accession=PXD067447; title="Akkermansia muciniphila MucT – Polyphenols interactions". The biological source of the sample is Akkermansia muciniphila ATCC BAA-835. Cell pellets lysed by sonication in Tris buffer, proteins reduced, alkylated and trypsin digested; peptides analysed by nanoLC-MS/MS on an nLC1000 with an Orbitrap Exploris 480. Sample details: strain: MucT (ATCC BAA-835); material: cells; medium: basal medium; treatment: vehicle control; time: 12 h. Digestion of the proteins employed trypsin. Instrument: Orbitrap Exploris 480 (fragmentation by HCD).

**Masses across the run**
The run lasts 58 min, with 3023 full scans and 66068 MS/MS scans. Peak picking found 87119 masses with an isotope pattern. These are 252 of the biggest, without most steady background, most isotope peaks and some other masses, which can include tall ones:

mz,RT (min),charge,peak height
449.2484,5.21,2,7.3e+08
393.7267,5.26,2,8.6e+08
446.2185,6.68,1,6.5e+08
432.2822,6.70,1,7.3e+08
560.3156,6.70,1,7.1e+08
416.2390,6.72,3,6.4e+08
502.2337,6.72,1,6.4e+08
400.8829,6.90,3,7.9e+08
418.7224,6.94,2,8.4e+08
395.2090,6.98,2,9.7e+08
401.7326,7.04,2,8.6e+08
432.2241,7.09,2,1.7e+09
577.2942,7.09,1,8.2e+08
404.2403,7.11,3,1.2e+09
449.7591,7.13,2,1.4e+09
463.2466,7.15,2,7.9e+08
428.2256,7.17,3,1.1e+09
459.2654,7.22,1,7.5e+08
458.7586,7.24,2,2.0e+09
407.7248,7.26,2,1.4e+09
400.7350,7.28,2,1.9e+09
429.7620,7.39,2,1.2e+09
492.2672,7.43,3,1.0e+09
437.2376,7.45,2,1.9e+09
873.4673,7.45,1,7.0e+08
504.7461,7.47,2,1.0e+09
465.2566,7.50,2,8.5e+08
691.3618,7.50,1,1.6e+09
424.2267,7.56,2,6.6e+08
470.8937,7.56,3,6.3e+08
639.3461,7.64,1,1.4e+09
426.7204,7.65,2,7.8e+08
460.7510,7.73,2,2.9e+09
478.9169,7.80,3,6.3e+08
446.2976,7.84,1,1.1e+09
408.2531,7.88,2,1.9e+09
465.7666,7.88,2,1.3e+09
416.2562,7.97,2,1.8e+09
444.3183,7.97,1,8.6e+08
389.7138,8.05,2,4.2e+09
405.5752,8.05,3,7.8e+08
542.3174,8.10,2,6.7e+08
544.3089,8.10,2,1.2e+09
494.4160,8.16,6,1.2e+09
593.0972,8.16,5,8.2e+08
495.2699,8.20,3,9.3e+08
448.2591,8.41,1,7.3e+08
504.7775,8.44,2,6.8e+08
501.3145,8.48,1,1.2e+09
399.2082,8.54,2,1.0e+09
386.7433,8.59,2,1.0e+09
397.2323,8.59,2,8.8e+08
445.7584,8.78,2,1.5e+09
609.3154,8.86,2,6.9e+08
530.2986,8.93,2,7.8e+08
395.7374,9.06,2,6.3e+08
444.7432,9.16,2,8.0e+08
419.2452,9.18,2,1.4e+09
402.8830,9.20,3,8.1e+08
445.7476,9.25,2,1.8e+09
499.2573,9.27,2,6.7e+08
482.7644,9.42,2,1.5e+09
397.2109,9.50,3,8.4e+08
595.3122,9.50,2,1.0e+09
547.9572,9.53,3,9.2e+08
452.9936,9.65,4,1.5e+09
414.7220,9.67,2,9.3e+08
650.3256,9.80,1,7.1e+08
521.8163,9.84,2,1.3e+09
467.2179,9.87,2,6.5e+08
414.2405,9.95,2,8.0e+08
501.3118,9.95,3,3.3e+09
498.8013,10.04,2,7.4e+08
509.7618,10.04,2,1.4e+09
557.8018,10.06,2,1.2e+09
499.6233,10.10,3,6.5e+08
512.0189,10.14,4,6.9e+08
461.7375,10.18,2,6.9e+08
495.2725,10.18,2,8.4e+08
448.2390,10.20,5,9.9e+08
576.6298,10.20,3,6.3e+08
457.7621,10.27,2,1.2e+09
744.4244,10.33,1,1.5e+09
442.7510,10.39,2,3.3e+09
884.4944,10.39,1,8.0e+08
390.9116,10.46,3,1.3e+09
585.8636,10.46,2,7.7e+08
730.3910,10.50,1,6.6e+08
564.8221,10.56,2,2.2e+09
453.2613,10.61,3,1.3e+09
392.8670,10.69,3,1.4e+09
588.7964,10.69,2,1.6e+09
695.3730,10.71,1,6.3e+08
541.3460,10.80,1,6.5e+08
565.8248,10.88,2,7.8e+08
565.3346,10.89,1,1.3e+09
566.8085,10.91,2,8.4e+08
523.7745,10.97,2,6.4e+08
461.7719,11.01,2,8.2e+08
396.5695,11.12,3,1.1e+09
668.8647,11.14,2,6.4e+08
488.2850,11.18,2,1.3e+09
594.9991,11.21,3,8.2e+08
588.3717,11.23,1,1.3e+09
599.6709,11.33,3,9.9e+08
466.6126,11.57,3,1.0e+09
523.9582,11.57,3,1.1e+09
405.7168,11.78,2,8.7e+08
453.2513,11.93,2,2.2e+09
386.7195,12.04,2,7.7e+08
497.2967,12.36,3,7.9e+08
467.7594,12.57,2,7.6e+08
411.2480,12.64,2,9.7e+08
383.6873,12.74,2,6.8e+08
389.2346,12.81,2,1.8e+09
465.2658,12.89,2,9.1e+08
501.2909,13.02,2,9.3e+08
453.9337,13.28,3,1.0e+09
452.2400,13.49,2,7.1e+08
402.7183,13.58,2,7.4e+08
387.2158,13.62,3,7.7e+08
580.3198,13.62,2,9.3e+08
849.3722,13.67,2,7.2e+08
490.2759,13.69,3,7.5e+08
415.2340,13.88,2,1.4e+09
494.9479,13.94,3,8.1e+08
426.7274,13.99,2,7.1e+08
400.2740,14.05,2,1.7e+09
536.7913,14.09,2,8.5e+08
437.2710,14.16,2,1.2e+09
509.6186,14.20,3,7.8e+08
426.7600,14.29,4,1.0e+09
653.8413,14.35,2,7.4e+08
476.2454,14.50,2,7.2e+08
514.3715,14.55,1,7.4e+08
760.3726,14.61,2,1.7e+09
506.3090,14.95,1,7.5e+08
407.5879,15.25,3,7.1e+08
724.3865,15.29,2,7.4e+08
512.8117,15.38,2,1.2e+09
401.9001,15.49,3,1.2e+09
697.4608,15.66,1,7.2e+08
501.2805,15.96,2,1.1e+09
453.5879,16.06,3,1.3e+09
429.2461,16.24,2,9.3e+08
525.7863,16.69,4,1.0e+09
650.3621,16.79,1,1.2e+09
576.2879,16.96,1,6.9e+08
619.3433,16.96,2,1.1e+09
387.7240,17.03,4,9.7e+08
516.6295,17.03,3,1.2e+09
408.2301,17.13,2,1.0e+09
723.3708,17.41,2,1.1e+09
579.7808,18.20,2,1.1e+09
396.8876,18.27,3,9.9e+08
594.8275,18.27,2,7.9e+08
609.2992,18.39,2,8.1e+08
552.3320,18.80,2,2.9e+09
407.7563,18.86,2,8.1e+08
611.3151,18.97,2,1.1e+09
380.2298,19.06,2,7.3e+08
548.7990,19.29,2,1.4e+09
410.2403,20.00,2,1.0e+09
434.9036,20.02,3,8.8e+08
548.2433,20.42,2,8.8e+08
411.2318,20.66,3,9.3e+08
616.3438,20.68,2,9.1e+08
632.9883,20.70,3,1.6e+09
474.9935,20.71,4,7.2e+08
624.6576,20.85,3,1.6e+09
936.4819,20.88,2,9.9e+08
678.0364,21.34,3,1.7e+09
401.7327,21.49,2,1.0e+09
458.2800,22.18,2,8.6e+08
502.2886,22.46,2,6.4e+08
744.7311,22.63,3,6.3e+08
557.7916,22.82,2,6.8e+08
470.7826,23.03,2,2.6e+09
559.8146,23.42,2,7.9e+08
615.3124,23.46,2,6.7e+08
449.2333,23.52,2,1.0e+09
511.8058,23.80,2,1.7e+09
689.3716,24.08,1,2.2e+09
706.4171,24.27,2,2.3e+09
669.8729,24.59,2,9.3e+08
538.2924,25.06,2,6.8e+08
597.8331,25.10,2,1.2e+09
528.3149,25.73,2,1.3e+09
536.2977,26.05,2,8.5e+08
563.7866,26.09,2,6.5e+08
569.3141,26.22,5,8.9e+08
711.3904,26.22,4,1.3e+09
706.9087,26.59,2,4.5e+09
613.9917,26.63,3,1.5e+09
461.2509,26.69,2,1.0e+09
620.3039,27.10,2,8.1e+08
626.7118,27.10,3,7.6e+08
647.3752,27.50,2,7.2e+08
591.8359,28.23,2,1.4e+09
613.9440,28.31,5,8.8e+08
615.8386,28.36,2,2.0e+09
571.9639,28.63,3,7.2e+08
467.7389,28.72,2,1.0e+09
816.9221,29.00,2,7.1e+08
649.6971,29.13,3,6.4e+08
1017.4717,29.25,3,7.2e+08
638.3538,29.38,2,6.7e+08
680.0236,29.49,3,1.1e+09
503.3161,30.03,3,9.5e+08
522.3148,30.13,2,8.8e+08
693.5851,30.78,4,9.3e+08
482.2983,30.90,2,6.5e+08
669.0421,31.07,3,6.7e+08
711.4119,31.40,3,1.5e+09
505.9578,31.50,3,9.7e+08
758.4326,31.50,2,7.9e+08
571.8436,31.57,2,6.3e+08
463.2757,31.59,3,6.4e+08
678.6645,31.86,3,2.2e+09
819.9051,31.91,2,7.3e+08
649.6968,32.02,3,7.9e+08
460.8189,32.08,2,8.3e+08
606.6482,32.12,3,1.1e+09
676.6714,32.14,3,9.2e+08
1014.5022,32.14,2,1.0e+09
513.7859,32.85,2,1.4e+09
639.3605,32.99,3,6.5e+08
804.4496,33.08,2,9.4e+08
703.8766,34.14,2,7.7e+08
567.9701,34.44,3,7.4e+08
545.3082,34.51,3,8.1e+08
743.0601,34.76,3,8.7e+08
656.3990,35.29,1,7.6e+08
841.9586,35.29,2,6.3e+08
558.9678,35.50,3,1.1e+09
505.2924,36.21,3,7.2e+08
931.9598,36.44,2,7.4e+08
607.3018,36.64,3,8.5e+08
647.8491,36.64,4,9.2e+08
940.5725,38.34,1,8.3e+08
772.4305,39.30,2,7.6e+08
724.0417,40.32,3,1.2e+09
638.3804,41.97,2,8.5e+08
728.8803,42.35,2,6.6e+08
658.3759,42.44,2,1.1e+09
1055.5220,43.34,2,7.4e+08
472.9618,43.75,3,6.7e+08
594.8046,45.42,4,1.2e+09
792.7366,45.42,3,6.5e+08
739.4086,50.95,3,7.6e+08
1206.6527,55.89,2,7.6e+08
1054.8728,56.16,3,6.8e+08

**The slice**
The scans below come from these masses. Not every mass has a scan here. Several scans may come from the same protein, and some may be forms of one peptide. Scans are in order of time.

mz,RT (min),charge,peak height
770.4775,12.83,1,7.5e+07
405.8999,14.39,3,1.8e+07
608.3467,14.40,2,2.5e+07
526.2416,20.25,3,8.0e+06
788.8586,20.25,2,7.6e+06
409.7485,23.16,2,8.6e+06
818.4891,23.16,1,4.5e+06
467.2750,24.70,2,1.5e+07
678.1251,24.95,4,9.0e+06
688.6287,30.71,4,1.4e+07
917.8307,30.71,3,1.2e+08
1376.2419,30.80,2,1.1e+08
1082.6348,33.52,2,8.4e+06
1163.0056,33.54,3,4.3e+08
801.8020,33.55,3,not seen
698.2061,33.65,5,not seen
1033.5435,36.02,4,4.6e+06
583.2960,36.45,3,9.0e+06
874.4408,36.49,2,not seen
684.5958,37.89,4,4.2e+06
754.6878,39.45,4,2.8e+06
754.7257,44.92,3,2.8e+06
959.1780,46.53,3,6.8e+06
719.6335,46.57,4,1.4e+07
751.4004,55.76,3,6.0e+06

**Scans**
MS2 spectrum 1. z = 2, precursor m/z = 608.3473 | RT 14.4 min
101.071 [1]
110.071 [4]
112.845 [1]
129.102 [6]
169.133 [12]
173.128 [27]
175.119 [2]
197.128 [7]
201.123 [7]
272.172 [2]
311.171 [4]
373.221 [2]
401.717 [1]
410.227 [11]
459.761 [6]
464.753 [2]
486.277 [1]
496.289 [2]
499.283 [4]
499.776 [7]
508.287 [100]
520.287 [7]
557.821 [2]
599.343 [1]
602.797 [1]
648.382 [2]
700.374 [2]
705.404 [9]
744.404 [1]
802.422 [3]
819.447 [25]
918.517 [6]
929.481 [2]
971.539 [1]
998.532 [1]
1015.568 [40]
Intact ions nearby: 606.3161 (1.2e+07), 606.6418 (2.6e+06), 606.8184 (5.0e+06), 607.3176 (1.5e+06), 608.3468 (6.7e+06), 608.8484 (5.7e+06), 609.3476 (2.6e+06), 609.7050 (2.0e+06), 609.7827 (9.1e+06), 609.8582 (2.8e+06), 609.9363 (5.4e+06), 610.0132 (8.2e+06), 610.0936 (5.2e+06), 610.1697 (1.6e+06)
Candidate peptides:
1) TVPVNGKFTPR, 99%
Source protein: Xaa-Pro aminopeptidase (Amuc_1106, B2UR47)
Peaks accounted for: 175.119 y1 | 272.172 y2 | 373.221 y3 | 520.287 y4 | 648.382 y5 | 705.404 y6 | 819.447 y7 | 410.227 y7²⁺ | 918.517 y8 | 459.761 y8²⁺ | 1015.568 y9 | 508.287 y9²⁺ | 557.821 y10²⁺ | 201.123 b2 | 802.422 y7-NH3 | 401.717 y7-NH3²⁺ | 998.532 y9-NH3 | 499.283 y9-H2O²⁺ | 499.776 y9-NH3²⁺ | 173.128 a2 | 599.343 precursor-H2O²⁺ | 169.133 internal VP-CO | 197.128 internal VP | 311.171 internal PVN | 496.289 internal PVNGK

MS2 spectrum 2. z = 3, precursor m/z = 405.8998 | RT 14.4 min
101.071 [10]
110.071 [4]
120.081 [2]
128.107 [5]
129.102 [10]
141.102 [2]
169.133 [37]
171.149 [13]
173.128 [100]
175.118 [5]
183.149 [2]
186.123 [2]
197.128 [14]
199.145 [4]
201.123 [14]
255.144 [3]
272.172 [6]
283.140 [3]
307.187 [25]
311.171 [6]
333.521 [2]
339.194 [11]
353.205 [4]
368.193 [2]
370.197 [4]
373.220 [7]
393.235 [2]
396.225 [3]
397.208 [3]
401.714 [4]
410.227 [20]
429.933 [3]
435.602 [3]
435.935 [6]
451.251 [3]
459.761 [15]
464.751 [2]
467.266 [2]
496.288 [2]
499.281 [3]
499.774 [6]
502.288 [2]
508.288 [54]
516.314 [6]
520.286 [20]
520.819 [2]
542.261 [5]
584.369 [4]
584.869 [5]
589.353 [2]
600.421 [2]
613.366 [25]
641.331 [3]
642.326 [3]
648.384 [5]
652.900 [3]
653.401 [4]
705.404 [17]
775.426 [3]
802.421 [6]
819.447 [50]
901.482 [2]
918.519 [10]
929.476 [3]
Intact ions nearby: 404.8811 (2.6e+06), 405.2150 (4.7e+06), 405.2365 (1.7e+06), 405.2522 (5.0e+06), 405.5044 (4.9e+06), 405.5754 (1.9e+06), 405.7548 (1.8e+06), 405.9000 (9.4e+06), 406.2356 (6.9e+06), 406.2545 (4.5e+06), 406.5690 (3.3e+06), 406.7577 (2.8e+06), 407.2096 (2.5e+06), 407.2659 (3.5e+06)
Same neutral mass as scan 1, at another charge and at about the same time. Shared peaks include scan 1's y4, y5, y6, y7, y7²⁺, y8, y8²⁺ and y9²⁺.
Candidate peptides:
1) TVPVNGKFTPR, 99%
Source protein: Xaa-Pro aminopeptidase (Amuc_1106, B2UR47)
Peaks accounted for: 175.118 y1 | 272.172 y2 | 373.220 y3 | 520.286 y4 | 648.384 y5 | 705.404 y6 | 353.205 y6²⁺ | 819.447 y7 | 410.227 y7²⁺ | 918.519 y8 | 459.761 y8²⁺ | 508.288 y9²⁺ | 339.194 y9³⁺ | 201.123 b2 | 255.144 y2-NH3 | 802.421 y7-NH3 | 401.714 y7-NH3²⁺ | 901.482 y8-NH3 | 451.251 y8-NH3²⁺ | 499.281 y9-H2O²⁺ | 499.774 y9-NH3²⁺ | 173.128 a2 | 169.133 internal VP-CO | 186.123 internal GK | 197.128 internal VP | 311.171 internal PVN | 368.193 internal PVNG | 496.288 internal PVNGK | 120.081 immonium F

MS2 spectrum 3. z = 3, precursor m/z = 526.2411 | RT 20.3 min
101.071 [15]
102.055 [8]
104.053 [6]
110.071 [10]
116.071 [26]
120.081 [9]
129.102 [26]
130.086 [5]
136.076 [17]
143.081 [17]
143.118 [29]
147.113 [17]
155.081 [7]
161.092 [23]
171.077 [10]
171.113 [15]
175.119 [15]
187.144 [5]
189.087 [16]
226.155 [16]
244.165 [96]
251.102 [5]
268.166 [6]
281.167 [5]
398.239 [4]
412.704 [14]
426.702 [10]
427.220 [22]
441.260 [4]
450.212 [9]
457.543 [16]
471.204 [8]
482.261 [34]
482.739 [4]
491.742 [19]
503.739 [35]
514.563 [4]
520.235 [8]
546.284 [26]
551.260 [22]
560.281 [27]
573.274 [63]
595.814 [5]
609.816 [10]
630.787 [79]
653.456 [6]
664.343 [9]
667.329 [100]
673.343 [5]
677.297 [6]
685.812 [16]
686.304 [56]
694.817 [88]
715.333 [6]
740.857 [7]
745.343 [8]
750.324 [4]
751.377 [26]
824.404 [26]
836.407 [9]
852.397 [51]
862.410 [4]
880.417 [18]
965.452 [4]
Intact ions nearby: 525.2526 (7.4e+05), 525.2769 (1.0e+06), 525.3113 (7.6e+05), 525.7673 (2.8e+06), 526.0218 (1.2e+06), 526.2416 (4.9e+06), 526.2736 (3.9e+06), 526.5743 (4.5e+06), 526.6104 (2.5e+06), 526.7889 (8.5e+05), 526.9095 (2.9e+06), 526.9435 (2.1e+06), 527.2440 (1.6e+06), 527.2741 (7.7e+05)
Candidate peptides:
1) STQDYEYERVMR, 99%
Source protein: Phosphopantetheine adenylyltransferase (coaD, B2UMK0)
Peaks accounted for: 175.119 y1 | 281.167 y4²⁺ | 427.220 y6²⁺ | 491.742 y7²⁺ | 573.274 y8²⁺ | 630.787 y9²⁺ | 694.817 y10²⁺ | 745.343 y11²⁺ | 189.087 b2 | 673.343 y5-NH3 | 836.407 y6-NH3 | 965.452 y7-NH3 | 482.739 y7-H2O²⁺ | 685.812 y10-H2O²⁺ | 686.304 y10-NH3²⁺ | 171.077 b2-H2O | 161.092 a2 | 520.235 precursor-H2O³⁺ | 101.071 immonium Q | 102.055 immonium E | 104.053 immonium M | 136.076 immonium Y

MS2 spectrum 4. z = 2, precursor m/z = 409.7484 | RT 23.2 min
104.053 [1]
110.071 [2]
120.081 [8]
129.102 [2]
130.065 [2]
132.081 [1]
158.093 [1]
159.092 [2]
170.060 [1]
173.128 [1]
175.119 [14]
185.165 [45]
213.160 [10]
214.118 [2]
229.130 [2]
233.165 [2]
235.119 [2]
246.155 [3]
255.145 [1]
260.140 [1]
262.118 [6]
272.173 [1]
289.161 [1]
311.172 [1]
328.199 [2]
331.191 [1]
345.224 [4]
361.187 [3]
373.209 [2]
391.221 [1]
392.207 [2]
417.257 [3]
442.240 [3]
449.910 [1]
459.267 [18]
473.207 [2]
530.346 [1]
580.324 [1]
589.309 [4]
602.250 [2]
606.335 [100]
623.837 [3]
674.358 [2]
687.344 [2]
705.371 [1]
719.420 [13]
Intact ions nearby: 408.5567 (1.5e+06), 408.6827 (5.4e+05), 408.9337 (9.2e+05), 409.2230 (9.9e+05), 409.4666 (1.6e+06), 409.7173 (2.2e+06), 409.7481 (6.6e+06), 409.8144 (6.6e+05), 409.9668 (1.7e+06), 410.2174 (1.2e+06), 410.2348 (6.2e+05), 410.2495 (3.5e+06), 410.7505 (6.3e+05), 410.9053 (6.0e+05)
Candidate peptides:
1) VIFNVAR, 99%
Source protein: 6-carboxy-5,6,7,8-tetrahydropterin synthase (Amuc_2146, B2UPS6)
Peaks accounted for: 175.119 y1 | 246.155 y2 | 345.224 y3 | 459.267 y4 | 606.335 y5 | 719.420 y6 | 213.160 b2 | 158.093 y1-NH3 | 229.130 y2-NH3 | 328.199 y3-NH3 | 442.240 y4-NH3 | 589.309 y5-NH3 | 185.165 a2 | 214.118 internal NV | 262.118 internal FN | 361.187 internal FNV | 120.081 immonium F

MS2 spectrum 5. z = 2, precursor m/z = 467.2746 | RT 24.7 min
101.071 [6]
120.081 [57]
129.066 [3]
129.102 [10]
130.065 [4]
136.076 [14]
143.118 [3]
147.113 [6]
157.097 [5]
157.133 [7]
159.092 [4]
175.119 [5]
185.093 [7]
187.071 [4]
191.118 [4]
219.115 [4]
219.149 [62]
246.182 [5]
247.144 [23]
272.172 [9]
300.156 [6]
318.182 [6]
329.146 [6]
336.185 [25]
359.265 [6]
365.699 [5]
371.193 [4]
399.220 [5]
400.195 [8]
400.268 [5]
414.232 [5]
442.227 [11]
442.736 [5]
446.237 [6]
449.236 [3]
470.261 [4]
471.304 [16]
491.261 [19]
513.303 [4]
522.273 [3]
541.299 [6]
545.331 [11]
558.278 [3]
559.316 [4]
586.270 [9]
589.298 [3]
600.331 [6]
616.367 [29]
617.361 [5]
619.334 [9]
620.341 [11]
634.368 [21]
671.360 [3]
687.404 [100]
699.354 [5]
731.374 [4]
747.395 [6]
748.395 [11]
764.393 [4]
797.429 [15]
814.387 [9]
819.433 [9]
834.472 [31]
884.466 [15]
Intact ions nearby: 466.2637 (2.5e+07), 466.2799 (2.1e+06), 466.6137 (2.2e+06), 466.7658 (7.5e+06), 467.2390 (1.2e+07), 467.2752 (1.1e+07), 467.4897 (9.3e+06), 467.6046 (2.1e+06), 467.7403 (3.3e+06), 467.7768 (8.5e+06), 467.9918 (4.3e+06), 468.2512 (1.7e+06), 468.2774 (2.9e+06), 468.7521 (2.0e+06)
Candidate peptides:
1) VFAAGELVK, 99%
Source protein: Xaa-Pro aminopeptidase (Amuc_1106, B2UR47)
Peaks accounted for: 147.113 y1 | 246.182 y2 | 359.265 y3 | 545.331 y5 | 616.367 y6 | 687.404 y7 | 834.472 y8 | 247.144 b2 | 318.182 b3 | 446.237 b5 | 129.102 y1-H2O | 219.149 a2 | 187.071 internal GE | 300.156 internal GEL | 329.146 internal AAGE | 371.193 internal AGEL | 120.081 immonium F
Another precursor seems to contribute: AGDRWIADPSYYAKPR, charge 4, m/z 467.24; its peaks: 129.066 b2 | 175.119 y1 | 272.172 y2 | 400.195 b4 | 400.268 y3 | 471.304 y4 | 586.270 b5 | 634.368 y5 | 699.354 b6 | 797.429 y6 | 884.466 y7

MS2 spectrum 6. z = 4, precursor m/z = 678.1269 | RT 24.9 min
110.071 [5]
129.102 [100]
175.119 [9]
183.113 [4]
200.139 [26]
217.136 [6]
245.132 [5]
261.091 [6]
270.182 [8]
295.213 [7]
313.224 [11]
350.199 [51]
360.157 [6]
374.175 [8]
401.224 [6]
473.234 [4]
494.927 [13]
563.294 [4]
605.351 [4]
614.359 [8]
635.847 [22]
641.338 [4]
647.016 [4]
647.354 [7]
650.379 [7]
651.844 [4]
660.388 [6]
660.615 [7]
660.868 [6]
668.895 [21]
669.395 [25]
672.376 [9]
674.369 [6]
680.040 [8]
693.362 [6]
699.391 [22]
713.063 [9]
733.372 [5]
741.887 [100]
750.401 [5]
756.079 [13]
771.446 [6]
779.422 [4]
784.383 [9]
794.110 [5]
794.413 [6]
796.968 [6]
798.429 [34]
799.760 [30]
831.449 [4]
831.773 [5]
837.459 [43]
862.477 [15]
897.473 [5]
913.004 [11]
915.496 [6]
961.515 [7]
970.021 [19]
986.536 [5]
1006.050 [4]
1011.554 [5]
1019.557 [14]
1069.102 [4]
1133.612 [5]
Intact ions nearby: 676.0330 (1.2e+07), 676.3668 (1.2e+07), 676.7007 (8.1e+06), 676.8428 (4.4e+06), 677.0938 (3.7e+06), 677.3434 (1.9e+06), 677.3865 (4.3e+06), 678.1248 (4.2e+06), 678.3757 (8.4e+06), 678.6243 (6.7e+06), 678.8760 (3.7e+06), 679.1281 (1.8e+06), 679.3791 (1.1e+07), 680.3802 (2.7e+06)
Candidate peptides: unassigned

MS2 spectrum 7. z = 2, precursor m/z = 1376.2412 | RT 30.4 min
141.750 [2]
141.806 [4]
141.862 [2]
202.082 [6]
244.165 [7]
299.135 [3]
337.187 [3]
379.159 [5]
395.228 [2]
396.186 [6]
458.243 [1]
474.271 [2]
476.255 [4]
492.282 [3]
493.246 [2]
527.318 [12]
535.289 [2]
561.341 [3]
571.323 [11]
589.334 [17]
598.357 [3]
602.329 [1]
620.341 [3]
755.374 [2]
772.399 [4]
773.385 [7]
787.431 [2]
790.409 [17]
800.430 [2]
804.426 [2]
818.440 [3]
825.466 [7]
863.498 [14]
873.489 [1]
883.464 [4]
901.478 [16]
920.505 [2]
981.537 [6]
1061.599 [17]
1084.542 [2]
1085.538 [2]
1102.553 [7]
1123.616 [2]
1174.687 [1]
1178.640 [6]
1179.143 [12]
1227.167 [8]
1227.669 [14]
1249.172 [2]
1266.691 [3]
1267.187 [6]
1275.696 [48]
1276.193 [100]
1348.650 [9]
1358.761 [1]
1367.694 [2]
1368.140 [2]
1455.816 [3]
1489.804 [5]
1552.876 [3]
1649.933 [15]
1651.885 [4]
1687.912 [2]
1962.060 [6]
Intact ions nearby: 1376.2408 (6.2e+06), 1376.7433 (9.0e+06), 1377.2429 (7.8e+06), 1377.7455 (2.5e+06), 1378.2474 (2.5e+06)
Candidate peptides:
1) SNPPPPSIPGGTPPPPSIPTPPAAPSVPK, 99%
Source protein: Uncharacterized protein (CXU09_06930, A0A2N8I036)
Peaks accounted for: 244.165 y2 | 527.318 y5 | 598.357 y6 | 863.498 y9 | 1061.599 y11 | 1174.687 y12 | 1358.761 y14 | 1455.816 y15 | 1552.876 y16 | 1649.933 y17 | 825.466 y17²⁺ | 1962.060 y21 | 981.537 y21²⁺ | 1178.640 y25²⁺ | 1227.167 y26²⁺ | 1275.696 y27²⁺ | 202.082 b2 | 299.135 b3 | 396.186 b4 | 493.246 b5 | 790.409 b8 | 1102.553 b12 | 1266.691 y27-H2O²⁺ | 1267.187 y27-NH3²⁺ | 379.159 b4-NH3 | 772.399 b8-H2O | 773.385 b8-NH3 | 1084.542 b12-H2O | 1085.538 b12-NH3 | 337.187 internal PPAA | 395.228 internal PPSI | 492.282 internal PPPSI | 535.289 internal PTPPAA | 589.334 internal PPPPSI | 1179.143 y25²⁺ M+1 | 1227.669 y26²⁺ M+1 | 1276.193 y27²⁺ M+1

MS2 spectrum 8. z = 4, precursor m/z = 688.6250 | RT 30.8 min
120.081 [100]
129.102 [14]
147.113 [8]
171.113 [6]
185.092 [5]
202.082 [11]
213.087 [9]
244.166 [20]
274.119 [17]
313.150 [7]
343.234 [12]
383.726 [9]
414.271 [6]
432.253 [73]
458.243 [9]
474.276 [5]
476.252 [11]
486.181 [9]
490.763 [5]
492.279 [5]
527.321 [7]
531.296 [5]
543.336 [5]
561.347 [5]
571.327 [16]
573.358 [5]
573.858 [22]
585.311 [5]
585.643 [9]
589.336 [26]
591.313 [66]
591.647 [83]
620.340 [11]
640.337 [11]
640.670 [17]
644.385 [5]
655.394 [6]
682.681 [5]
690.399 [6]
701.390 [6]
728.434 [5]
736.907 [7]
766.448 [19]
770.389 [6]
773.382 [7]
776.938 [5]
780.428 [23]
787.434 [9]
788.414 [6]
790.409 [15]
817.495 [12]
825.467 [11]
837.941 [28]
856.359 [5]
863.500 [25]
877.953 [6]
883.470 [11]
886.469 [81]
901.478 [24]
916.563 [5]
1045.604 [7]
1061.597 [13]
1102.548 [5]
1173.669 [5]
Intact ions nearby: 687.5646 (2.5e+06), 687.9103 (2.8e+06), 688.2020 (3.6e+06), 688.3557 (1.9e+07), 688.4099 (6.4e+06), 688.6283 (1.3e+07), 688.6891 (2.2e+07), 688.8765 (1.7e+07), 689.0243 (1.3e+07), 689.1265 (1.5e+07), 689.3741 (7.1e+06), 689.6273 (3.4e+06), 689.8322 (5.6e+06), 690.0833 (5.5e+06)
The same neutral mass as scan 7, at another charge and at about the same time. Recurring here: scan 7's b2, b8, b12, y2, y5, y9, y11 and y17²⁺.
Candidate peptides:
1) SNPPPPSIPGGTPPPPSIPTPPAAPSVPK, 90%
Source protein: Uncharacterized protein (CXU09_06930, A0A2N8I036)
Peaks accounted for: 147.113 y1 | 244.166 y2 | 343.234 y3 | 527.321 y5 | 766.448 y8 | 383.726 y8²⁺ | 863.500 y9 | 432.253 y9²⁺ | 1061.597 y11 | 776.938 y16²⁺ | 825.467 y17²⁺ | 202.082 b2 | 790.409 b8 | 1102.548 b12 | 129.102 y1-H2O | 773.382 b8-NH3 | 313.150 internal PGGT | 476.252 internal PPPPS | 492.279 internal PPPSI | 589.336 internal PPPPSI
Another precursor seems to contribute: GSFPDSADLQEVKFQAPVK, charge 3, m/z 688.35; its peaks: 414.271 y4 | 817.495 y7 | 916.563 y8 | 1045.604 y9 | 1173.669 y10

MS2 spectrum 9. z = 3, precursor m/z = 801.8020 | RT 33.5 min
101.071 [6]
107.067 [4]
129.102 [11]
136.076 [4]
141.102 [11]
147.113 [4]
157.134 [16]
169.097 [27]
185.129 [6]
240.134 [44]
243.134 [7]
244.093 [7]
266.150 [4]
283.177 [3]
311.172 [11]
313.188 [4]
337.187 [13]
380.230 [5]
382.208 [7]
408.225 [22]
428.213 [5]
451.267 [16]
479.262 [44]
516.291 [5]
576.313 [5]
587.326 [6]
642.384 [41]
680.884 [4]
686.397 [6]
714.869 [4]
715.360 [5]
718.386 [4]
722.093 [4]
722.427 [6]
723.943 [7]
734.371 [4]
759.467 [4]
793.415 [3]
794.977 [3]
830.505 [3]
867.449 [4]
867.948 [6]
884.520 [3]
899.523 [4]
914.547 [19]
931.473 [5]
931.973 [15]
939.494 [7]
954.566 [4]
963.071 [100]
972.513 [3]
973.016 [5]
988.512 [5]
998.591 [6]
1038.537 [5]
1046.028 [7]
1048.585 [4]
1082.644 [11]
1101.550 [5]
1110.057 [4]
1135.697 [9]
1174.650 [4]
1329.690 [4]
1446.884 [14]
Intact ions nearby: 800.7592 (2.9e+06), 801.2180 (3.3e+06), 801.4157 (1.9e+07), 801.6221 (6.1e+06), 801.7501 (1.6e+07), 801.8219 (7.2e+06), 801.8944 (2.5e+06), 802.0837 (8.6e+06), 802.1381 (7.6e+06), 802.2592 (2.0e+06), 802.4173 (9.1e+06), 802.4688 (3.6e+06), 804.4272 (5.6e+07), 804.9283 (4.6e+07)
Candidate peptides:
1) PAAPAAPPAAAAPTIPLRPAGLGGGIK, 90%
Source protein: Uncharacterized protein (CXU09_06930, A0A2N8I036)
Peaks accounted for: 147.113 y1 | 1135.697 y12 | 1446.884 y15 | 723.943 y15²⁺ | 759.467 y16²⁺ | 794.977 y17²⁺ | 830.505 y18²⁺ | 914.547 y20²⁺ | 963.071 y21²⁺ | 998.591 y22²⁺ | 1082.644 y24²⁺ | 722.093 y24³⁺ | 169.097 b2 | 240.134 b3 | 337.187 b4 | 408.225 b5 | 479.262 b6 | 576.313 b7 | 129.102 y1-H2O | 954.566 y21-NH3²⁺ | 141.102 a2 | 380.230 a5 | 451.267 a6 | 266.150 internal APP | 311.172 internal AAPA | 382.208 internal PAAAA | 722.427 y24³⁺ M+1

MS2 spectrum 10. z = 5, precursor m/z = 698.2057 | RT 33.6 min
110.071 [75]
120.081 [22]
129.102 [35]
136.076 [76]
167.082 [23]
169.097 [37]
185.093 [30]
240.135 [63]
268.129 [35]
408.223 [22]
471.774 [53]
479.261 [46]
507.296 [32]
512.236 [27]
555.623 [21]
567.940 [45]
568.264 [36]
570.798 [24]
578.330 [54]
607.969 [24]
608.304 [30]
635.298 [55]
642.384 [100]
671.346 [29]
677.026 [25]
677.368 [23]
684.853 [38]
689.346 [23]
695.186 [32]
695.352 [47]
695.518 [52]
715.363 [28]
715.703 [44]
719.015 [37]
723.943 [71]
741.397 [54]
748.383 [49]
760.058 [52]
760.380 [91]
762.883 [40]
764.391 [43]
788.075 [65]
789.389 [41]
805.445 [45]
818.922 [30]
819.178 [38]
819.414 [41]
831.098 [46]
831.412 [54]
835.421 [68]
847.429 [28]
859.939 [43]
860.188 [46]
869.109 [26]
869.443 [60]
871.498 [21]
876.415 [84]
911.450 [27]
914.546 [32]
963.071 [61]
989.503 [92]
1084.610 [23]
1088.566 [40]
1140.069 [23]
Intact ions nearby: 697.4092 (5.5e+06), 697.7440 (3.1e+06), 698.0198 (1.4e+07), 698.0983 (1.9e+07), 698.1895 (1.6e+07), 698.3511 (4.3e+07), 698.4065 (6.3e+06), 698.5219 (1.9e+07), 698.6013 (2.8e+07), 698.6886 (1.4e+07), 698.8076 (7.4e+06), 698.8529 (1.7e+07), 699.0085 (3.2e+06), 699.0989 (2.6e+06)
Against scan 9, the neutral mass is about 1083.61 Da heavier. Recurring here: that scan's y15²⁺, y20²⁺ and y21²⁺.
Candidate peptides:
1) APAAPAVPPVAAAPAAPAAPPAAAAPTIPLRPAGLGGGIK, 90%
Source protein: Uncharacterized protein (CXU09_06930, A0A2N8I036)
Peaks accounted for: 723.943 y15²⁺ | 914.546 y20²⁺ | 963.071 y21²⁺ | 642.384 y21³⁺ | 169.097 b2 | 240.135 b3 | 408.223 b5 | 479.261 b6 | 578.330 b7 | 871.498 b10 | 1084.610 b13 | 129.102 y1-H2O

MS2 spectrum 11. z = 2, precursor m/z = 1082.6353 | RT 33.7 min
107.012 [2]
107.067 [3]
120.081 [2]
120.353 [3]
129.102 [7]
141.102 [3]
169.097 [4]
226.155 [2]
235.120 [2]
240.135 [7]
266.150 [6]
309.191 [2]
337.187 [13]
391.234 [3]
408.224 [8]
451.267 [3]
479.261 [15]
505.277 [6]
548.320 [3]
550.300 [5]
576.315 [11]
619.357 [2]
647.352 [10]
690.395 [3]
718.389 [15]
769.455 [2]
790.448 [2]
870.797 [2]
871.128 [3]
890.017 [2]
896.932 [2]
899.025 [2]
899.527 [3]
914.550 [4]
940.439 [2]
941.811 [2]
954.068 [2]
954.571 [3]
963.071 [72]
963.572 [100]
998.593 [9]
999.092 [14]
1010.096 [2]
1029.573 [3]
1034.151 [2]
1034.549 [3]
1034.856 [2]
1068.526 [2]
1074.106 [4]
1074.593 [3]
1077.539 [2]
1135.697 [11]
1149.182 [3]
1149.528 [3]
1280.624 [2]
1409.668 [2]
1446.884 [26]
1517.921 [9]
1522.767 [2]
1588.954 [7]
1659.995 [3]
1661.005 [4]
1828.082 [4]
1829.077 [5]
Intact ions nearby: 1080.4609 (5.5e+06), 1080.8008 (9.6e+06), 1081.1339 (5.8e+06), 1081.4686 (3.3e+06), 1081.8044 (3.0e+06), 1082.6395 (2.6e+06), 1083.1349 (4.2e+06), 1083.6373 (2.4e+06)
Compared with scan 9, the neutral mass is about 239.13 Da lighter. Recurring here: scan 9's b2, b3, b4, y12, y15, y20²⁺, y21²⁺ and y22²⁺.
Candidate peptides:
1) PAAPPAAAAPTIPLRPAGLGGGIK, 90%
Source protein: Uncharacterized protein (CXU09_06930, A0A2N8I036)
Peaks accounted for: 769.455 y9 | 1135.697 y12 | 1446.884 y15 | 1517.921 y16 | 1588.954 y17 | 1659.995 y18 | 1828.082 y20 | 914.550 y20²⁺ | 963.071 y21²⁺ | 998.593 y22²⁺ | 169.097 b2 | 240.135 b3 | 337.187 b4 | 505.277 b6 | 576.315 b7 | 647.352 b8 | 718.389 b9 | 1029.573 b12 | 129.102 y1-H2O | 954.068 y21-H2O²⁺ | 141.102 a2 | 309.191 a4 | 548.320 a7 | 619.357 a8 | 690.395 a9 | 266.150 internal APP | 408.224 internal PPAAA | 479.261 internal PPAAAA | 954.571 y21-H2O²⁺ M+1 | 963.572 y21²⁺ M+1 | 999.092 y22²⁺ M+1 | 1661.005 y18 M+1 | 1829.077 y20 M+1

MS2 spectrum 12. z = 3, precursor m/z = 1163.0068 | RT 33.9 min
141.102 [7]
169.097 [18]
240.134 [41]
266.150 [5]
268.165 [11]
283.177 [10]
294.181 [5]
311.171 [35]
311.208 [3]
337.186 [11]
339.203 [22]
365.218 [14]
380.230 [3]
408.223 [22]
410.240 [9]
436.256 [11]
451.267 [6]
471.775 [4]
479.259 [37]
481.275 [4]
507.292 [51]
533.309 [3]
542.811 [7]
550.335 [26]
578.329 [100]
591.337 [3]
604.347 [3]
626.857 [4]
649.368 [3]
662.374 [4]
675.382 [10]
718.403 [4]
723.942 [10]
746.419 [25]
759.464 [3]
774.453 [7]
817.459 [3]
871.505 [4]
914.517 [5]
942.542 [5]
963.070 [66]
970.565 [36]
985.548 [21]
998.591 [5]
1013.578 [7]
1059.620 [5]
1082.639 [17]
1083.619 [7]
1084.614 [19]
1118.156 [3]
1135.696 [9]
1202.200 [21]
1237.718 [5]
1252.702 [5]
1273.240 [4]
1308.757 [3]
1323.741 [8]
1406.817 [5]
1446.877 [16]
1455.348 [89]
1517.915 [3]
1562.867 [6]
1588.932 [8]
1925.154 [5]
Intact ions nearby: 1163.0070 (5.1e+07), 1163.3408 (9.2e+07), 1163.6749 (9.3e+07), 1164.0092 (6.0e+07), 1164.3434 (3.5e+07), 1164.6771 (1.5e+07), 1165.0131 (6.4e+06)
Relative to scan 9, this peptide measures about 1083.61 Da heavier. The peaks in common include scan 9's b3, y12, y15, y15²⁺, y16²⁺, y21²⁺, y22²⁺ and y24²⁺. Moved by the same mass: scan 9's b6 to 1562.867 (b19 here).
Candidate peptides:
1) PAAAPAVPPVAAAPAAPAAPPAAAAPTIPLRPAGLGGGIK, 70%
2) APAAPAVPPVAAAPAAPAAPPAAAAPTIPLRPAGLGGGIK, 5%
3) another sequence or form, 25%
The order of two neighbouring residues is in doubt.
Peaks accounted for under the best match: 1135.696 y12 | 1446.877 y15 | 723.942 y15²⁺ | 1517.915 y16 | 759.464 y16²⁺ | 963.070 y21²⁺ | 998.591 y22²⁺ | 1082.639 y24²⁺ | 1118.156 y25²⁺ | 1202.200 y27²⁺ | 1237.718 y28²⁺ | 1273.240 y29²⁺ | 1308.757 y30²⁺ | 1406.817 y32²⁺ | 1455.348 y33²⁺ | 169.097 b2 | 240.134 b3 | 311.171 b4 | 408.223 b5 | 479.259 b6 | 578.329 b7 | 675.382 b8 | 871.505 b10 | 942.542 b11 | 1013.578 b12 | 1084.614 b13 | 1252.702 b15 | 1323.741 b16 | 1562.867 b19 | 141.102 a2 | 283.177 a4 | 380.230 a5 | 451.267 a6 | 550.335 a7 | 266.150 internal APP | 268.165 internal PAV | 294.181 internal VPP | 337.186 internal PAAP | 339.203 internal APAV | 365.218 internal PAVP | 410.240 internal PVAAA | 436.256 internal PPVAA | 507.292 internal PPVAAA

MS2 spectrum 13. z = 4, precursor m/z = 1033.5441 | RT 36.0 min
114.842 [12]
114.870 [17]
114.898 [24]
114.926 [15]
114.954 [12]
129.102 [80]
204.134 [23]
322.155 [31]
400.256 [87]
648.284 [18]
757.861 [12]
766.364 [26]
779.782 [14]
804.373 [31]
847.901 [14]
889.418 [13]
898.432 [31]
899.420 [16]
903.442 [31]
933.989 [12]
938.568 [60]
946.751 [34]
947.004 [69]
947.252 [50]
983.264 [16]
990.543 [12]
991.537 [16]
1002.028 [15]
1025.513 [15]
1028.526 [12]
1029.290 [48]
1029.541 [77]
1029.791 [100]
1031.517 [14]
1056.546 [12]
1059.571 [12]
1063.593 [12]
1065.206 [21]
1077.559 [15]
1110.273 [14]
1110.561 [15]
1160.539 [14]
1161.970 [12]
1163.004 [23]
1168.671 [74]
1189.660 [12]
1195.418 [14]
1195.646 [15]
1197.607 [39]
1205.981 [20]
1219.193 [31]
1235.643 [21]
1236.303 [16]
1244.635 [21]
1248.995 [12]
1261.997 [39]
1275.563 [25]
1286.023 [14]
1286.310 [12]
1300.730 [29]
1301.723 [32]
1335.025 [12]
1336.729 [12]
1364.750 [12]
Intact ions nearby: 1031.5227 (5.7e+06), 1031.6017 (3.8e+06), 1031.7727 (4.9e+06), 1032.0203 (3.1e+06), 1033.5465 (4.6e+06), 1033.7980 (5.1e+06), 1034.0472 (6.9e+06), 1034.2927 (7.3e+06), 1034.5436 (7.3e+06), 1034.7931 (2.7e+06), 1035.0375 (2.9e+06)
Candidate peptides: unidentified

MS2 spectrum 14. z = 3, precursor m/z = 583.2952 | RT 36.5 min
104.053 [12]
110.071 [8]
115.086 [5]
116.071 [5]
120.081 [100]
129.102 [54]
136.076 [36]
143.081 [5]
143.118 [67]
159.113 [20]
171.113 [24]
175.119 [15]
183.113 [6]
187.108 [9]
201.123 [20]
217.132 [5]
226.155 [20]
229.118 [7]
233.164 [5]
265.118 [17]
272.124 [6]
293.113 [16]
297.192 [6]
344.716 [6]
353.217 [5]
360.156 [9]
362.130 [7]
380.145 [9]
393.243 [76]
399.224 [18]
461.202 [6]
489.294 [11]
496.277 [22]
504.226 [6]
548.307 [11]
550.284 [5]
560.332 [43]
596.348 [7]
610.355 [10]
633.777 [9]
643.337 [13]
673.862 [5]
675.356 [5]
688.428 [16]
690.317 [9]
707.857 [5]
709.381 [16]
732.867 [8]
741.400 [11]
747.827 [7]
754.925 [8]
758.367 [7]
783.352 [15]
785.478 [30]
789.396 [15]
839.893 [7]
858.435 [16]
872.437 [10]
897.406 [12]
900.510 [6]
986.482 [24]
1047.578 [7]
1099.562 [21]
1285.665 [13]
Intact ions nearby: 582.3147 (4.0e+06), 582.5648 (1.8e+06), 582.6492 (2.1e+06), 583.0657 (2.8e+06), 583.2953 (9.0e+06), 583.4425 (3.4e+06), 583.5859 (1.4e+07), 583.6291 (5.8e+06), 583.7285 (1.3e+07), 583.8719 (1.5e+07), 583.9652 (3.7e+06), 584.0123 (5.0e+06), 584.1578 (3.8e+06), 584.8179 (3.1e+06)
Candidate peptides:
1) AVYESVLNMMTYAKK, 99%
Source protein: Xaa-Pro aminopeptidase (Amuc_1106, B2UR47)
Peaks accounted for: 610.355 y5 | 741.400 y6 | 872.437 y7 | 986.482 y8 | 1099.562 y9 | 550.284 y9²⁺ | 1285.665 y11 | 643.337 y11²⁺ | 707.857 y12²⁺ | 789.396 y13²⁺ | 171.113 b2 | 129.102 y1-H2O | 858.435 b8-H2O | 143.118 a2 | 380.145 internal YES | 104.053 immonium M | 136.076 immonium Y

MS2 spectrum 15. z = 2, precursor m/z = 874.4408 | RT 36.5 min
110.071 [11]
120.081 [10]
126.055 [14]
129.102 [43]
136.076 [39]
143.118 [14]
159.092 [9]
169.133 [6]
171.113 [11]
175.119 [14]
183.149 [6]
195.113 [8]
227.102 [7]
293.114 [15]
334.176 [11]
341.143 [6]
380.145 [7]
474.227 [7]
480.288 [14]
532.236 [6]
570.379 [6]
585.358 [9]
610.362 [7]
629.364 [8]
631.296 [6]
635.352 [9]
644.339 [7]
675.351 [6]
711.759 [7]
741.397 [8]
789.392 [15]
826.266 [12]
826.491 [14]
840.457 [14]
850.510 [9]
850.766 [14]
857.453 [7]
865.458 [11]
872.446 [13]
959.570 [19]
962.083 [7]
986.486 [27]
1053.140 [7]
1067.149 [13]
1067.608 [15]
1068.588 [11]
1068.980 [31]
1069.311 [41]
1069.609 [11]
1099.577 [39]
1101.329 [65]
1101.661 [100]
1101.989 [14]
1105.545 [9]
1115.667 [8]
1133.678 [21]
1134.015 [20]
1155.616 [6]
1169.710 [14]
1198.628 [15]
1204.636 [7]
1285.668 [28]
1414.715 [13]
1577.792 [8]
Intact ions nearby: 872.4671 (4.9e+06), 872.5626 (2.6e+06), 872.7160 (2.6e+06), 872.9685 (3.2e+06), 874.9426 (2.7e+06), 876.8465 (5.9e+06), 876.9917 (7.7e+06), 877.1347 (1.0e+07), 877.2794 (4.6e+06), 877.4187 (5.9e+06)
The same neutral mass as scan 14, in a different charge state and at about the same time. Recurring here: scan 14's b2, y5, y6, y7, y8, y9, y11 and y13²⁺.
Candidate peptides:
1) AVYESVLNMMTYAKK, 99%
Source protein: Xaa-Pro aminopeptidase (Amuc_1106, B2UR47)
Peaks accounted for: 610.362 y5 | 741.397 y6 | 872.446 y7 | 986.486 y8 | 1099.577 y9 | 1198.628 y10 | 1285.668 y11 | 1414.715 y12 | 1577.792 y13 | 789.392 y13²⁺ | 171.113 b2 | 334.176 b3 | 129.102 y1-H2O | 532.236 b5-H2O | 631.296 b6-H2O | 143.118 a2 | 380.145 internal YES | 136.076 immonium Y

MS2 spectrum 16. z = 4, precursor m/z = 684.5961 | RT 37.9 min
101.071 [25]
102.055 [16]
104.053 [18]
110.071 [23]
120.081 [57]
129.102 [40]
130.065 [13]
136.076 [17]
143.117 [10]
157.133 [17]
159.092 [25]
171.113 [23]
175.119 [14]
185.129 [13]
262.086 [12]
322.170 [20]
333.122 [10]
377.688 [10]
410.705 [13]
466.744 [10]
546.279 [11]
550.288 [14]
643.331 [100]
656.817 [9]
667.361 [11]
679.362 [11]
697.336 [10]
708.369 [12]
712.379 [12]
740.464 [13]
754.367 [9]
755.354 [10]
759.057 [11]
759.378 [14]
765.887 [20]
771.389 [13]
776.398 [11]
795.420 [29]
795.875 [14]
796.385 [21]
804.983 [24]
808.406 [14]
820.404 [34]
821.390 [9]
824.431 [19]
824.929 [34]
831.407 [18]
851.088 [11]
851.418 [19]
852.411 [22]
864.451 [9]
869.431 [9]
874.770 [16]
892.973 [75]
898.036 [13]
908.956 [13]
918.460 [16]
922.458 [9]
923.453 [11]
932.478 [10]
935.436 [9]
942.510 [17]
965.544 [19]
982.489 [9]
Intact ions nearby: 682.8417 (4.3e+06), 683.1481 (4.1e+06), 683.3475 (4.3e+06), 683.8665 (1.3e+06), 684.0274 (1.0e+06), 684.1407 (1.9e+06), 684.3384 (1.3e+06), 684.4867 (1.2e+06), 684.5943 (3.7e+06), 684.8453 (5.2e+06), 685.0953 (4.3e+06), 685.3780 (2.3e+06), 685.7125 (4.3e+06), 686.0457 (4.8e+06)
Candidate peptides:
1) IAEFHNRFLVDFANEHGATFMLR, 90%
Source protein: Phosphopantetheine adenylyltransferase (coaD, B2UMK0)
Peaks accounted for: 175.119 y1 | 667.361 y5 | 795.420 y7 | 932.478 y8 | 466.744 y8²⁺ | 697.336 y12²⁺ | 851.088 y21³⁺ | 874.770 y22³⁺ | 185.129 b2 | 795.875 y14-NH3²⁺ | 852.411 y15-NH3²⁺ | 851.418 b7-NH3 | 157.133 a2 | 102.055 immonium E | 104.053 immonium M | 110.071 immonium H | 120.081 immonium F
Another precursor seems to contribute: M[Oxidation]NAQDELKIRDMEILFQPFHSR, charge 4, m/z 684.34; its peaks: 262.086 b2 | 333.122 b3 | 546.279 y4 | 643.331 y5 | 771.389 y6 | 918.460 y7

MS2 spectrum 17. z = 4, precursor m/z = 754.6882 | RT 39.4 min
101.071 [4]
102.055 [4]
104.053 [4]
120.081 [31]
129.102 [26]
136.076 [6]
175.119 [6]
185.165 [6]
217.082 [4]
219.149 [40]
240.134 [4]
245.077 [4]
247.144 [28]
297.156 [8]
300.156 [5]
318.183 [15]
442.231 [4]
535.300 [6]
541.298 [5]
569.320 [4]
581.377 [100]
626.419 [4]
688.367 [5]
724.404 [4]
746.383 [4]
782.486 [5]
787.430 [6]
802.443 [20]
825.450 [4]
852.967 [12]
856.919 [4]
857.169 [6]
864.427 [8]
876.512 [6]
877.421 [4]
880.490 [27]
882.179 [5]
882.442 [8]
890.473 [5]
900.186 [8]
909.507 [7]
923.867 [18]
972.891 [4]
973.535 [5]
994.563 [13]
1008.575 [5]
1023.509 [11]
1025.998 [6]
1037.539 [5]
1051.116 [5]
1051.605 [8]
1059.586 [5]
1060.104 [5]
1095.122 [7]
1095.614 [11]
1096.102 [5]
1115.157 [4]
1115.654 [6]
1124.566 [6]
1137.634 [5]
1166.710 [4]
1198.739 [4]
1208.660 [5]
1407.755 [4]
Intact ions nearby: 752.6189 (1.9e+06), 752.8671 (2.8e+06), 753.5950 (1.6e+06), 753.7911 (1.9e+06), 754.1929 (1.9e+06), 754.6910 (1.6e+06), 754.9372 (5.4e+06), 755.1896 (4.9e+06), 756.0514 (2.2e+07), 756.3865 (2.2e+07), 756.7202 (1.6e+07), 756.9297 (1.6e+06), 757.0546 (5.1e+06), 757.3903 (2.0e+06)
Candidate peptides:
1) VFAAGELVKLGLITPAQVAEKPSDPPIVR, 99%
Source protein: Xaa-Pro aminopeptidase (Amuc_1106, B2UR47)
Peaks accounted for: 175.119 y1 | 581.377 y5 | 880.490 y8 | 1008.575 y9 | 1137.634 y10 | 569.320 y10²⁺ | 1208.660 y11 | 802.443 y15²⁺ | 535.300 y15³⁺ | 852.967 y16²⁺ | 909.507 y17²⁺ | 994.563 y19²⁺ | 1051.116 y20²⁺ | 1115.157 y21²⁺ | 876.512 y25³⁺ | 900.186 y26³⁺ | 923.867 y27³⁺ | 972.891 y28³⁺ | 247.144 b2 | 318.183 b3 | 688.367 b7 | 787.430 b8 | 1198.739 b12 | 1060.104 b21-NH3²⁺ | 219.149 a2 | 297.156 internal PAQ | 300.156 internal GEL | 442.231 internal EKPS | 101.071 immonium Q | 102.055 immonium E | 120.081 immonium F | 1115.654 y21²⁺ M+1

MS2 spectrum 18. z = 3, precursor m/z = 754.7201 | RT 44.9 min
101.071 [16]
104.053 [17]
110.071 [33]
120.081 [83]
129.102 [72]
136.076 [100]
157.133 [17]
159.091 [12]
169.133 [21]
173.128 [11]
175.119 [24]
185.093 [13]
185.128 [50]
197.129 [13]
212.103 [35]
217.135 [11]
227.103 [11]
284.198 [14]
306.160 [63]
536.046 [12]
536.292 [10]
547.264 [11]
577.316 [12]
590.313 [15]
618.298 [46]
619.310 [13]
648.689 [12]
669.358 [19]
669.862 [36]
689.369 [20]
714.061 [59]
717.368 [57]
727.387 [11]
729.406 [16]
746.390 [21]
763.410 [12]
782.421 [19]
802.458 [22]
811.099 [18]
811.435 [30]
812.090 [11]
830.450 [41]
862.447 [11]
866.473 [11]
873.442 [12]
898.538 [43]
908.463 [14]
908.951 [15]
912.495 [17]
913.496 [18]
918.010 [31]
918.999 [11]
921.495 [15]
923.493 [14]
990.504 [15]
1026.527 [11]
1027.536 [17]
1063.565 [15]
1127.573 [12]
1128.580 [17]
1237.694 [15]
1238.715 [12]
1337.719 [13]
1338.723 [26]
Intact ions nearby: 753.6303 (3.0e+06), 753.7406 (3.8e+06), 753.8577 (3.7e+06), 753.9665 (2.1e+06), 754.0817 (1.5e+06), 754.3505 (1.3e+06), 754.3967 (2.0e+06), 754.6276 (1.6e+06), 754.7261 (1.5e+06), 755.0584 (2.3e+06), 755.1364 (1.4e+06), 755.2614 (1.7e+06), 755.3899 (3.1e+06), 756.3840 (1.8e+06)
Candidate peptides:
1) IAVYAGSFDPLTN[Deamidated]GHLWMIR, 75%
2) another sequence or form, 25%
Source protein: Phosphopantetheine adenylyltransferase (coaD, B2UMK0), if the peptide is right
Peaks accounted for: 175.119 y1 | 912.495 y7 | 1027.536 y8 | 1128.580 y9 | 1338.723 y11 | 669.862 y11²⁺ | 727.387 y12²⁺ | 908.463 y16²⁺ | 185.128 b2 | 284.198 b3 | 157.133 a2 | 104.053 immonium M | 110.071 immonium H | 120.081 immonium F | 136.076 immonium Y | 159.091 immonium W | 913.496 y7 M+1

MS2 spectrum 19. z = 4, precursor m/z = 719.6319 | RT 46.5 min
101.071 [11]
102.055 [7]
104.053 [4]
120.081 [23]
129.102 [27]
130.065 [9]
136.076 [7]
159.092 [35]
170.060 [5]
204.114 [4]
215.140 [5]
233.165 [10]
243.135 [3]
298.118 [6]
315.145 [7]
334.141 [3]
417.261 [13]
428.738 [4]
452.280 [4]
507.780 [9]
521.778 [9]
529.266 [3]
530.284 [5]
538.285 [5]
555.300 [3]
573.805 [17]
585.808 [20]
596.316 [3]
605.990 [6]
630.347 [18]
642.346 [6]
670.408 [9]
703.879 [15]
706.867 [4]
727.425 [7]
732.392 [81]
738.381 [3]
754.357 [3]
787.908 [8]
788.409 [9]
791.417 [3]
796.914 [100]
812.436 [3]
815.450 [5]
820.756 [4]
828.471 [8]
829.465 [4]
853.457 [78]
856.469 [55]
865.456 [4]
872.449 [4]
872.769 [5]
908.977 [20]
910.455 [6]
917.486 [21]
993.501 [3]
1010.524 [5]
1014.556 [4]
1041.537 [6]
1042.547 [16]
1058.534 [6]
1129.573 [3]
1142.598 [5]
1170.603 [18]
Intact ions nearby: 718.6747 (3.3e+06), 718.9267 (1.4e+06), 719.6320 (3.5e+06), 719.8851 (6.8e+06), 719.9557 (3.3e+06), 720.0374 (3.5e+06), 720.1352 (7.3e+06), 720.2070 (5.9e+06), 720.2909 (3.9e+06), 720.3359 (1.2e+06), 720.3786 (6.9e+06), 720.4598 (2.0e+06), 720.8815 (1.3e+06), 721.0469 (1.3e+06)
Candidate peptides:
1) FIRPGVGEWQIEGFLANEFISRGPR, 99%
Source protein: Xaa-Pro aminopeptidase (Amuc_1106, B2UR47)
Peaks accounted for: 538.285 y9²⁺ | 573.805 y10²⁺ | 630.347 y11²⁺ | 703.879 y12²⁺ | 732.392 y13²⁺ | 796.914 y14²⁺ | 853.457 y15²⁺ | 917.486 y16²⁺ | 1010.524 y17²⁺ | 872.449 y23³⁺ | 417.261 b3 | 670.408 b6 | 727.425 b7 | 856.469 b8 | 428.738 b8²⁺ | 1042.547 b9 | 521.778 b9²⁺ | 1170.603 b10 | 585.808 b10²⁺ | 642.346 b11²⁺ | 706.867 b12²⁺ | 865.456 b15²⁺ | 555.300 y5-NH3 | 815.450 y7-NH3 | 1058.534 y9-NH3 | 1129.573 y10-NH3 | 787.908 y14-H2O²⁺ | 908.977 y16-NH3²⁺ | 233.165 a2 | 828.471 a8 | 1014.556 a9 | 215.140 internal IE-CO | 243.135 internal IE | 315.145 internal WQ | 334.141 internal EGF | 101.071 immonium Q | 102.055 immonium E | 120.081 immonium F | 159.092 immonium W | 788.409 y14-H2O²⁺ M+1

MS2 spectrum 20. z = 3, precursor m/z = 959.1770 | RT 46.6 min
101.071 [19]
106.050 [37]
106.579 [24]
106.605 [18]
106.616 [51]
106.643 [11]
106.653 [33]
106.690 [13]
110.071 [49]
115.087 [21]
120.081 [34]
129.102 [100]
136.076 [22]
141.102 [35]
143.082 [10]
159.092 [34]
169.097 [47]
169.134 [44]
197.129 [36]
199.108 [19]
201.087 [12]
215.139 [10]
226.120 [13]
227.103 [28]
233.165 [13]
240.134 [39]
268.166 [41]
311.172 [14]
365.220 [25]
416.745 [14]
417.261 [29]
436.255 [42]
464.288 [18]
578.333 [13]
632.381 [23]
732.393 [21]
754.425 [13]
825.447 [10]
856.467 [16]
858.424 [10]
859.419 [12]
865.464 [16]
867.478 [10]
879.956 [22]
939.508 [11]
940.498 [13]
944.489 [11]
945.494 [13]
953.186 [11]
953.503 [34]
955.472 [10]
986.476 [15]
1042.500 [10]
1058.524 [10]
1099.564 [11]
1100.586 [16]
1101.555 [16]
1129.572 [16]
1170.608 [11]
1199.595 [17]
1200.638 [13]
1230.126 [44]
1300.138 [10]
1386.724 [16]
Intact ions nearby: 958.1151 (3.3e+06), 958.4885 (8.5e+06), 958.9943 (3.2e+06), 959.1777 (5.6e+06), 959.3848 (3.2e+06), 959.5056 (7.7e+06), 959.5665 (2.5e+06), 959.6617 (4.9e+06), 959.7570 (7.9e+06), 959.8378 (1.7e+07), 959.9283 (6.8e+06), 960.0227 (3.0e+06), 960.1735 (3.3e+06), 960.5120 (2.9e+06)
The same neutral mass as scan 19, in a different charge state and at about the same time. Recurring here: that scan's b3, b8, b10, b15²⁺ and y13²⁺.
Candidate peptides:
1) FIRPGVGEWQIEGFLANEFISRGPR, 90%
Source protein: Xaa-Pro aminopeptidase (Amuc_1106, B2UR47)
Peaks accounted for: 416.745 y7²⁺ | 732.393 y13²⁺ | 1230.126 y22²⁺ | 417.261 b3 | 856.467 b8 | 1170.608 b10 | 865.464 b15²⁺ | 944.489 y8-NH3 | 1129.572 y10-NH3 | 233.165 a2 | 953.503 precursor-NH3³⁺ | 311.172 internal PGVG | 101.071 immonium Q | 120.081 immonium F | 159.092 immonium W

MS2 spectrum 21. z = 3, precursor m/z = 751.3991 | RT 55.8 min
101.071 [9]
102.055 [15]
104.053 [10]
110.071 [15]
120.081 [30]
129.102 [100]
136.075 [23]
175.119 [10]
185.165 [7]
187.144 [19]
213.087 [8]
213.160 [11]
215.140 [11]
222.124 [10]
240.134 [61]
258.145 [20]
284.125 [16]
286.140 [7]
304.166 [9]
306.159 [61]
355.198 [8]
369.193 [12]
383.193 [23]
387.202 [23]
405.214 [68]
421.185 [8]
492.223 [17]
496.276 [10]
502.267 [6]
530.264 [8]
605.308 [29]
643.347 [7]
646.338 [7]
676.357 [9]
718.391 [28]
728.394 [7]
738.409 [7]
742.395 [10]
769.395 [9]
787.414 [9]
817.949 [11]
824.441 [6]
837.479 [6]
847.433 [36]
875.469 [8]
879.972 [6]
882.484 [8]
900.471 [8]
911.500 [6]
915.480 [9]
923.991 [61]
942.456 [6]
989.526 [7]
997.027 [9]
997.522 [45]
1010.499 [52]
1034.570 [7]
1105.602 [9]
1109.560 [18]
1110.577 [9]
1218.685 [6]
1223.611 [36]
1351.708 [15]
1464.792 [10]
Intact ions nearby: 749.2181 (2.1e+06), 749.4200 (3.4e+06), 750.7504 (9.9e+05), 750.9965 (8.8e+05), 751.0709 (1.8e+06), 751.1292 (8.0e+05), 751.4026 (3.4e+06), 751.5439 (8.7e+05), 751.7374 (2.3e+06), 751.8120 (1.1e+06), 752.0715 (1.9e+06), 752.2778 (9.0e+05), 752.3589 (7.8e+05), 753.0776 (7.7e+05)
Candidate peptides:
1) EKFPDAVLKNVYEILADMR as its M+1 isotope, 99%
Source protein: Xaa-Pro aminopeptidase (Amuc_1106, B2UR47)
Peaks accounted for: 175.119 y1 | 306.159 y2 | 421.185 y3 | 492.223 y4 | 605.308 y5 | 718.391 y6 | 847.433 y7 | 1010.499 y8 | 1109.560 y9 | 1223.611 y10 | 1351.708 y11 | 676.357 y11²⁺ | 1464.792 y12 | 817.949 y14²⁺ | 875.469 y15²⁺ | 923.991 y16²⁺ | 997.522 y17²⁺ | 258.145 b2 | 405.214 b3 | 502.267 b4 | 915.480 y16-NH3²⁺ | 240.134 b2-H2O | 387.202 b3-H2O | 769.395 b7-H2O | 102.055 a1 | 185.165 internal VL-CO | 213.087 internal PD | 213.160 internal VL | 284.125 internal PDA | 286.140 internal DAV | 383.193 internal PDAV | 496.276 internal PDAVL | 104.053 immonium M | 120.081 immonium F | 136.075 immonium Y

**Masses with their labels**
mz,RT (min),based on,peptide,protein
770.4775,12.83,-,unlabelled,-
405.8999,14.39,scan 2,TVPVNGKFTPR,Xaa-Pro aminopeptidase (B2UR47)
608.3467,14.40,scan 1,TVPVNGKFTPR,Xaa-Pro aminopeptidase (B2UR47)
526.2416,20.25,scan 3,STQDYEYERVMR,coaD
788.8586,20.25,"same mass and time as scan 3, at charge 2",STQDYEYERVMR,coaD
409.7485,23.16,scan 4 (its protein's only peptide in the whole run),VIFNVAR,"6-carboxy-5,6,7,8-tetrahydropterin synthase (B2UPS6) (rests on one peptide)"
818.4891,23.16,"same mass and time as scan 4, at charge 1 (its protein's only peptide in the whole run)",VIFNVAR,"6-carboxy-5,6,7,8-tetrahydropterin synthase (B2UPS6) (rests on one peptide)"
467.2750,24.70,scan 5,VFAAGELVK,Xaa-Pro aminopeptidase (B2UR47)
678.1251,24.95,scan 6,unlabelled,-
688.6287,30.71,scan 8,SNPPPPSIPGGTPPPPSIPTPPAAPSVPK,Uncharacterized protein (A0A2N8I036)
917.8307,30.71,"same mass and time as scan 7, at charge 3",SNPPPPSIPGGTPPPPSIPTPPAAPSVPK,Uncharacterized protein (A0A2N8I036)
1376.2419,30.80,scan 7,SNPPPPSIPGGTPPPPSIPTPPAAPSVPK,Uncharacterized protein (A0A2N8I036)
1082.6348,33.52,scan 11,PAAPPAAAAPTIPLRPAGLGGGIK,Uncharacterized protein (A0A2N8I036)
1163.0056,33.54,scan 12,PAAAPAVPPVAAAPAAPAAPPAAAAPTIPLRPAGLGGGIK (uncertain),-
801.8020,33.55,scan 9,PAAPAAPPAAAAPTIPLRPAGLGGGIK,Uncharacterized protein (A0A2N8I036)
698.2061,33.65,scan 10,APAAPAVPPVAAAPAAPAAPPAAAAPTIPLRPAGLGGGIK,Uncharacterized protein (A0A2N8I036)
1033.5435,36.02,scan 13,unlabelled,-
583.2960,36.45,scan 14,AVYESVLNMMTYAKK,Xaa-Pro aminopeptidase (B2UR47)
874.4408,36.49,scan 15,AVYESVLNMMTYAKK,Xaa-Pro aminopeptidase (B2UR47)
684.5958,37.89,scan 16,IAEFHNRFLVDFANEHGATFMLR,coaD
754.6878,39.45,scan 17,VFAAGELVKLGLITPAQVAEKPSDPPIVR,Xaa-Pro aminopeptidase (B2UR47)
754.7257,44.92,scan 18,IAVYAGSFDPLTN[Deamidated]GHLWMIR (uncertain),"coaD, if the peptide is right"
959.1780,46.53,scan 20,FIRPGVGEWQIEGFLANEFISRGPR,Xaa-Pro aminopeptidase (B2UR47)
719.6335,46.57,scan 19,FIRPGVGEWQIEGFLANEFISRGPR,Xaa-Pro aminopeptidase (B2UR47)
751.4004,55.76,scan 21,EKFPDAVLKNVYEILADMR as its M+1 isotope,Xaa-Pro aminopeptidase (B2UR47)

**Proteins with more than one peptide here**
- Scans 1, 2, 5, 14, 15, 17, 19, 20 and 21: 6 peptides of Xaa-Pro aminopeptidase (Amuc_1106, B2UR47). These scans cover residues 156-174, 202-226, 276-286, 289-303 and 320-348 of its 427 residues.
- Scans 3 and 16: 2 peptides of Phosphopantetheine adenylyltransferase (coaD, B2UMK0). These scans cover residues 67-89 and 93-104 of its 169 residues. Scan 18 may belong here too.
- Scans 7, 8, 9, 10 and 11: 4 peptides of Uncharacterized protein (CXU09_06930, A0A2N8I036). These scans cover residues 2-70 of its 225 residues.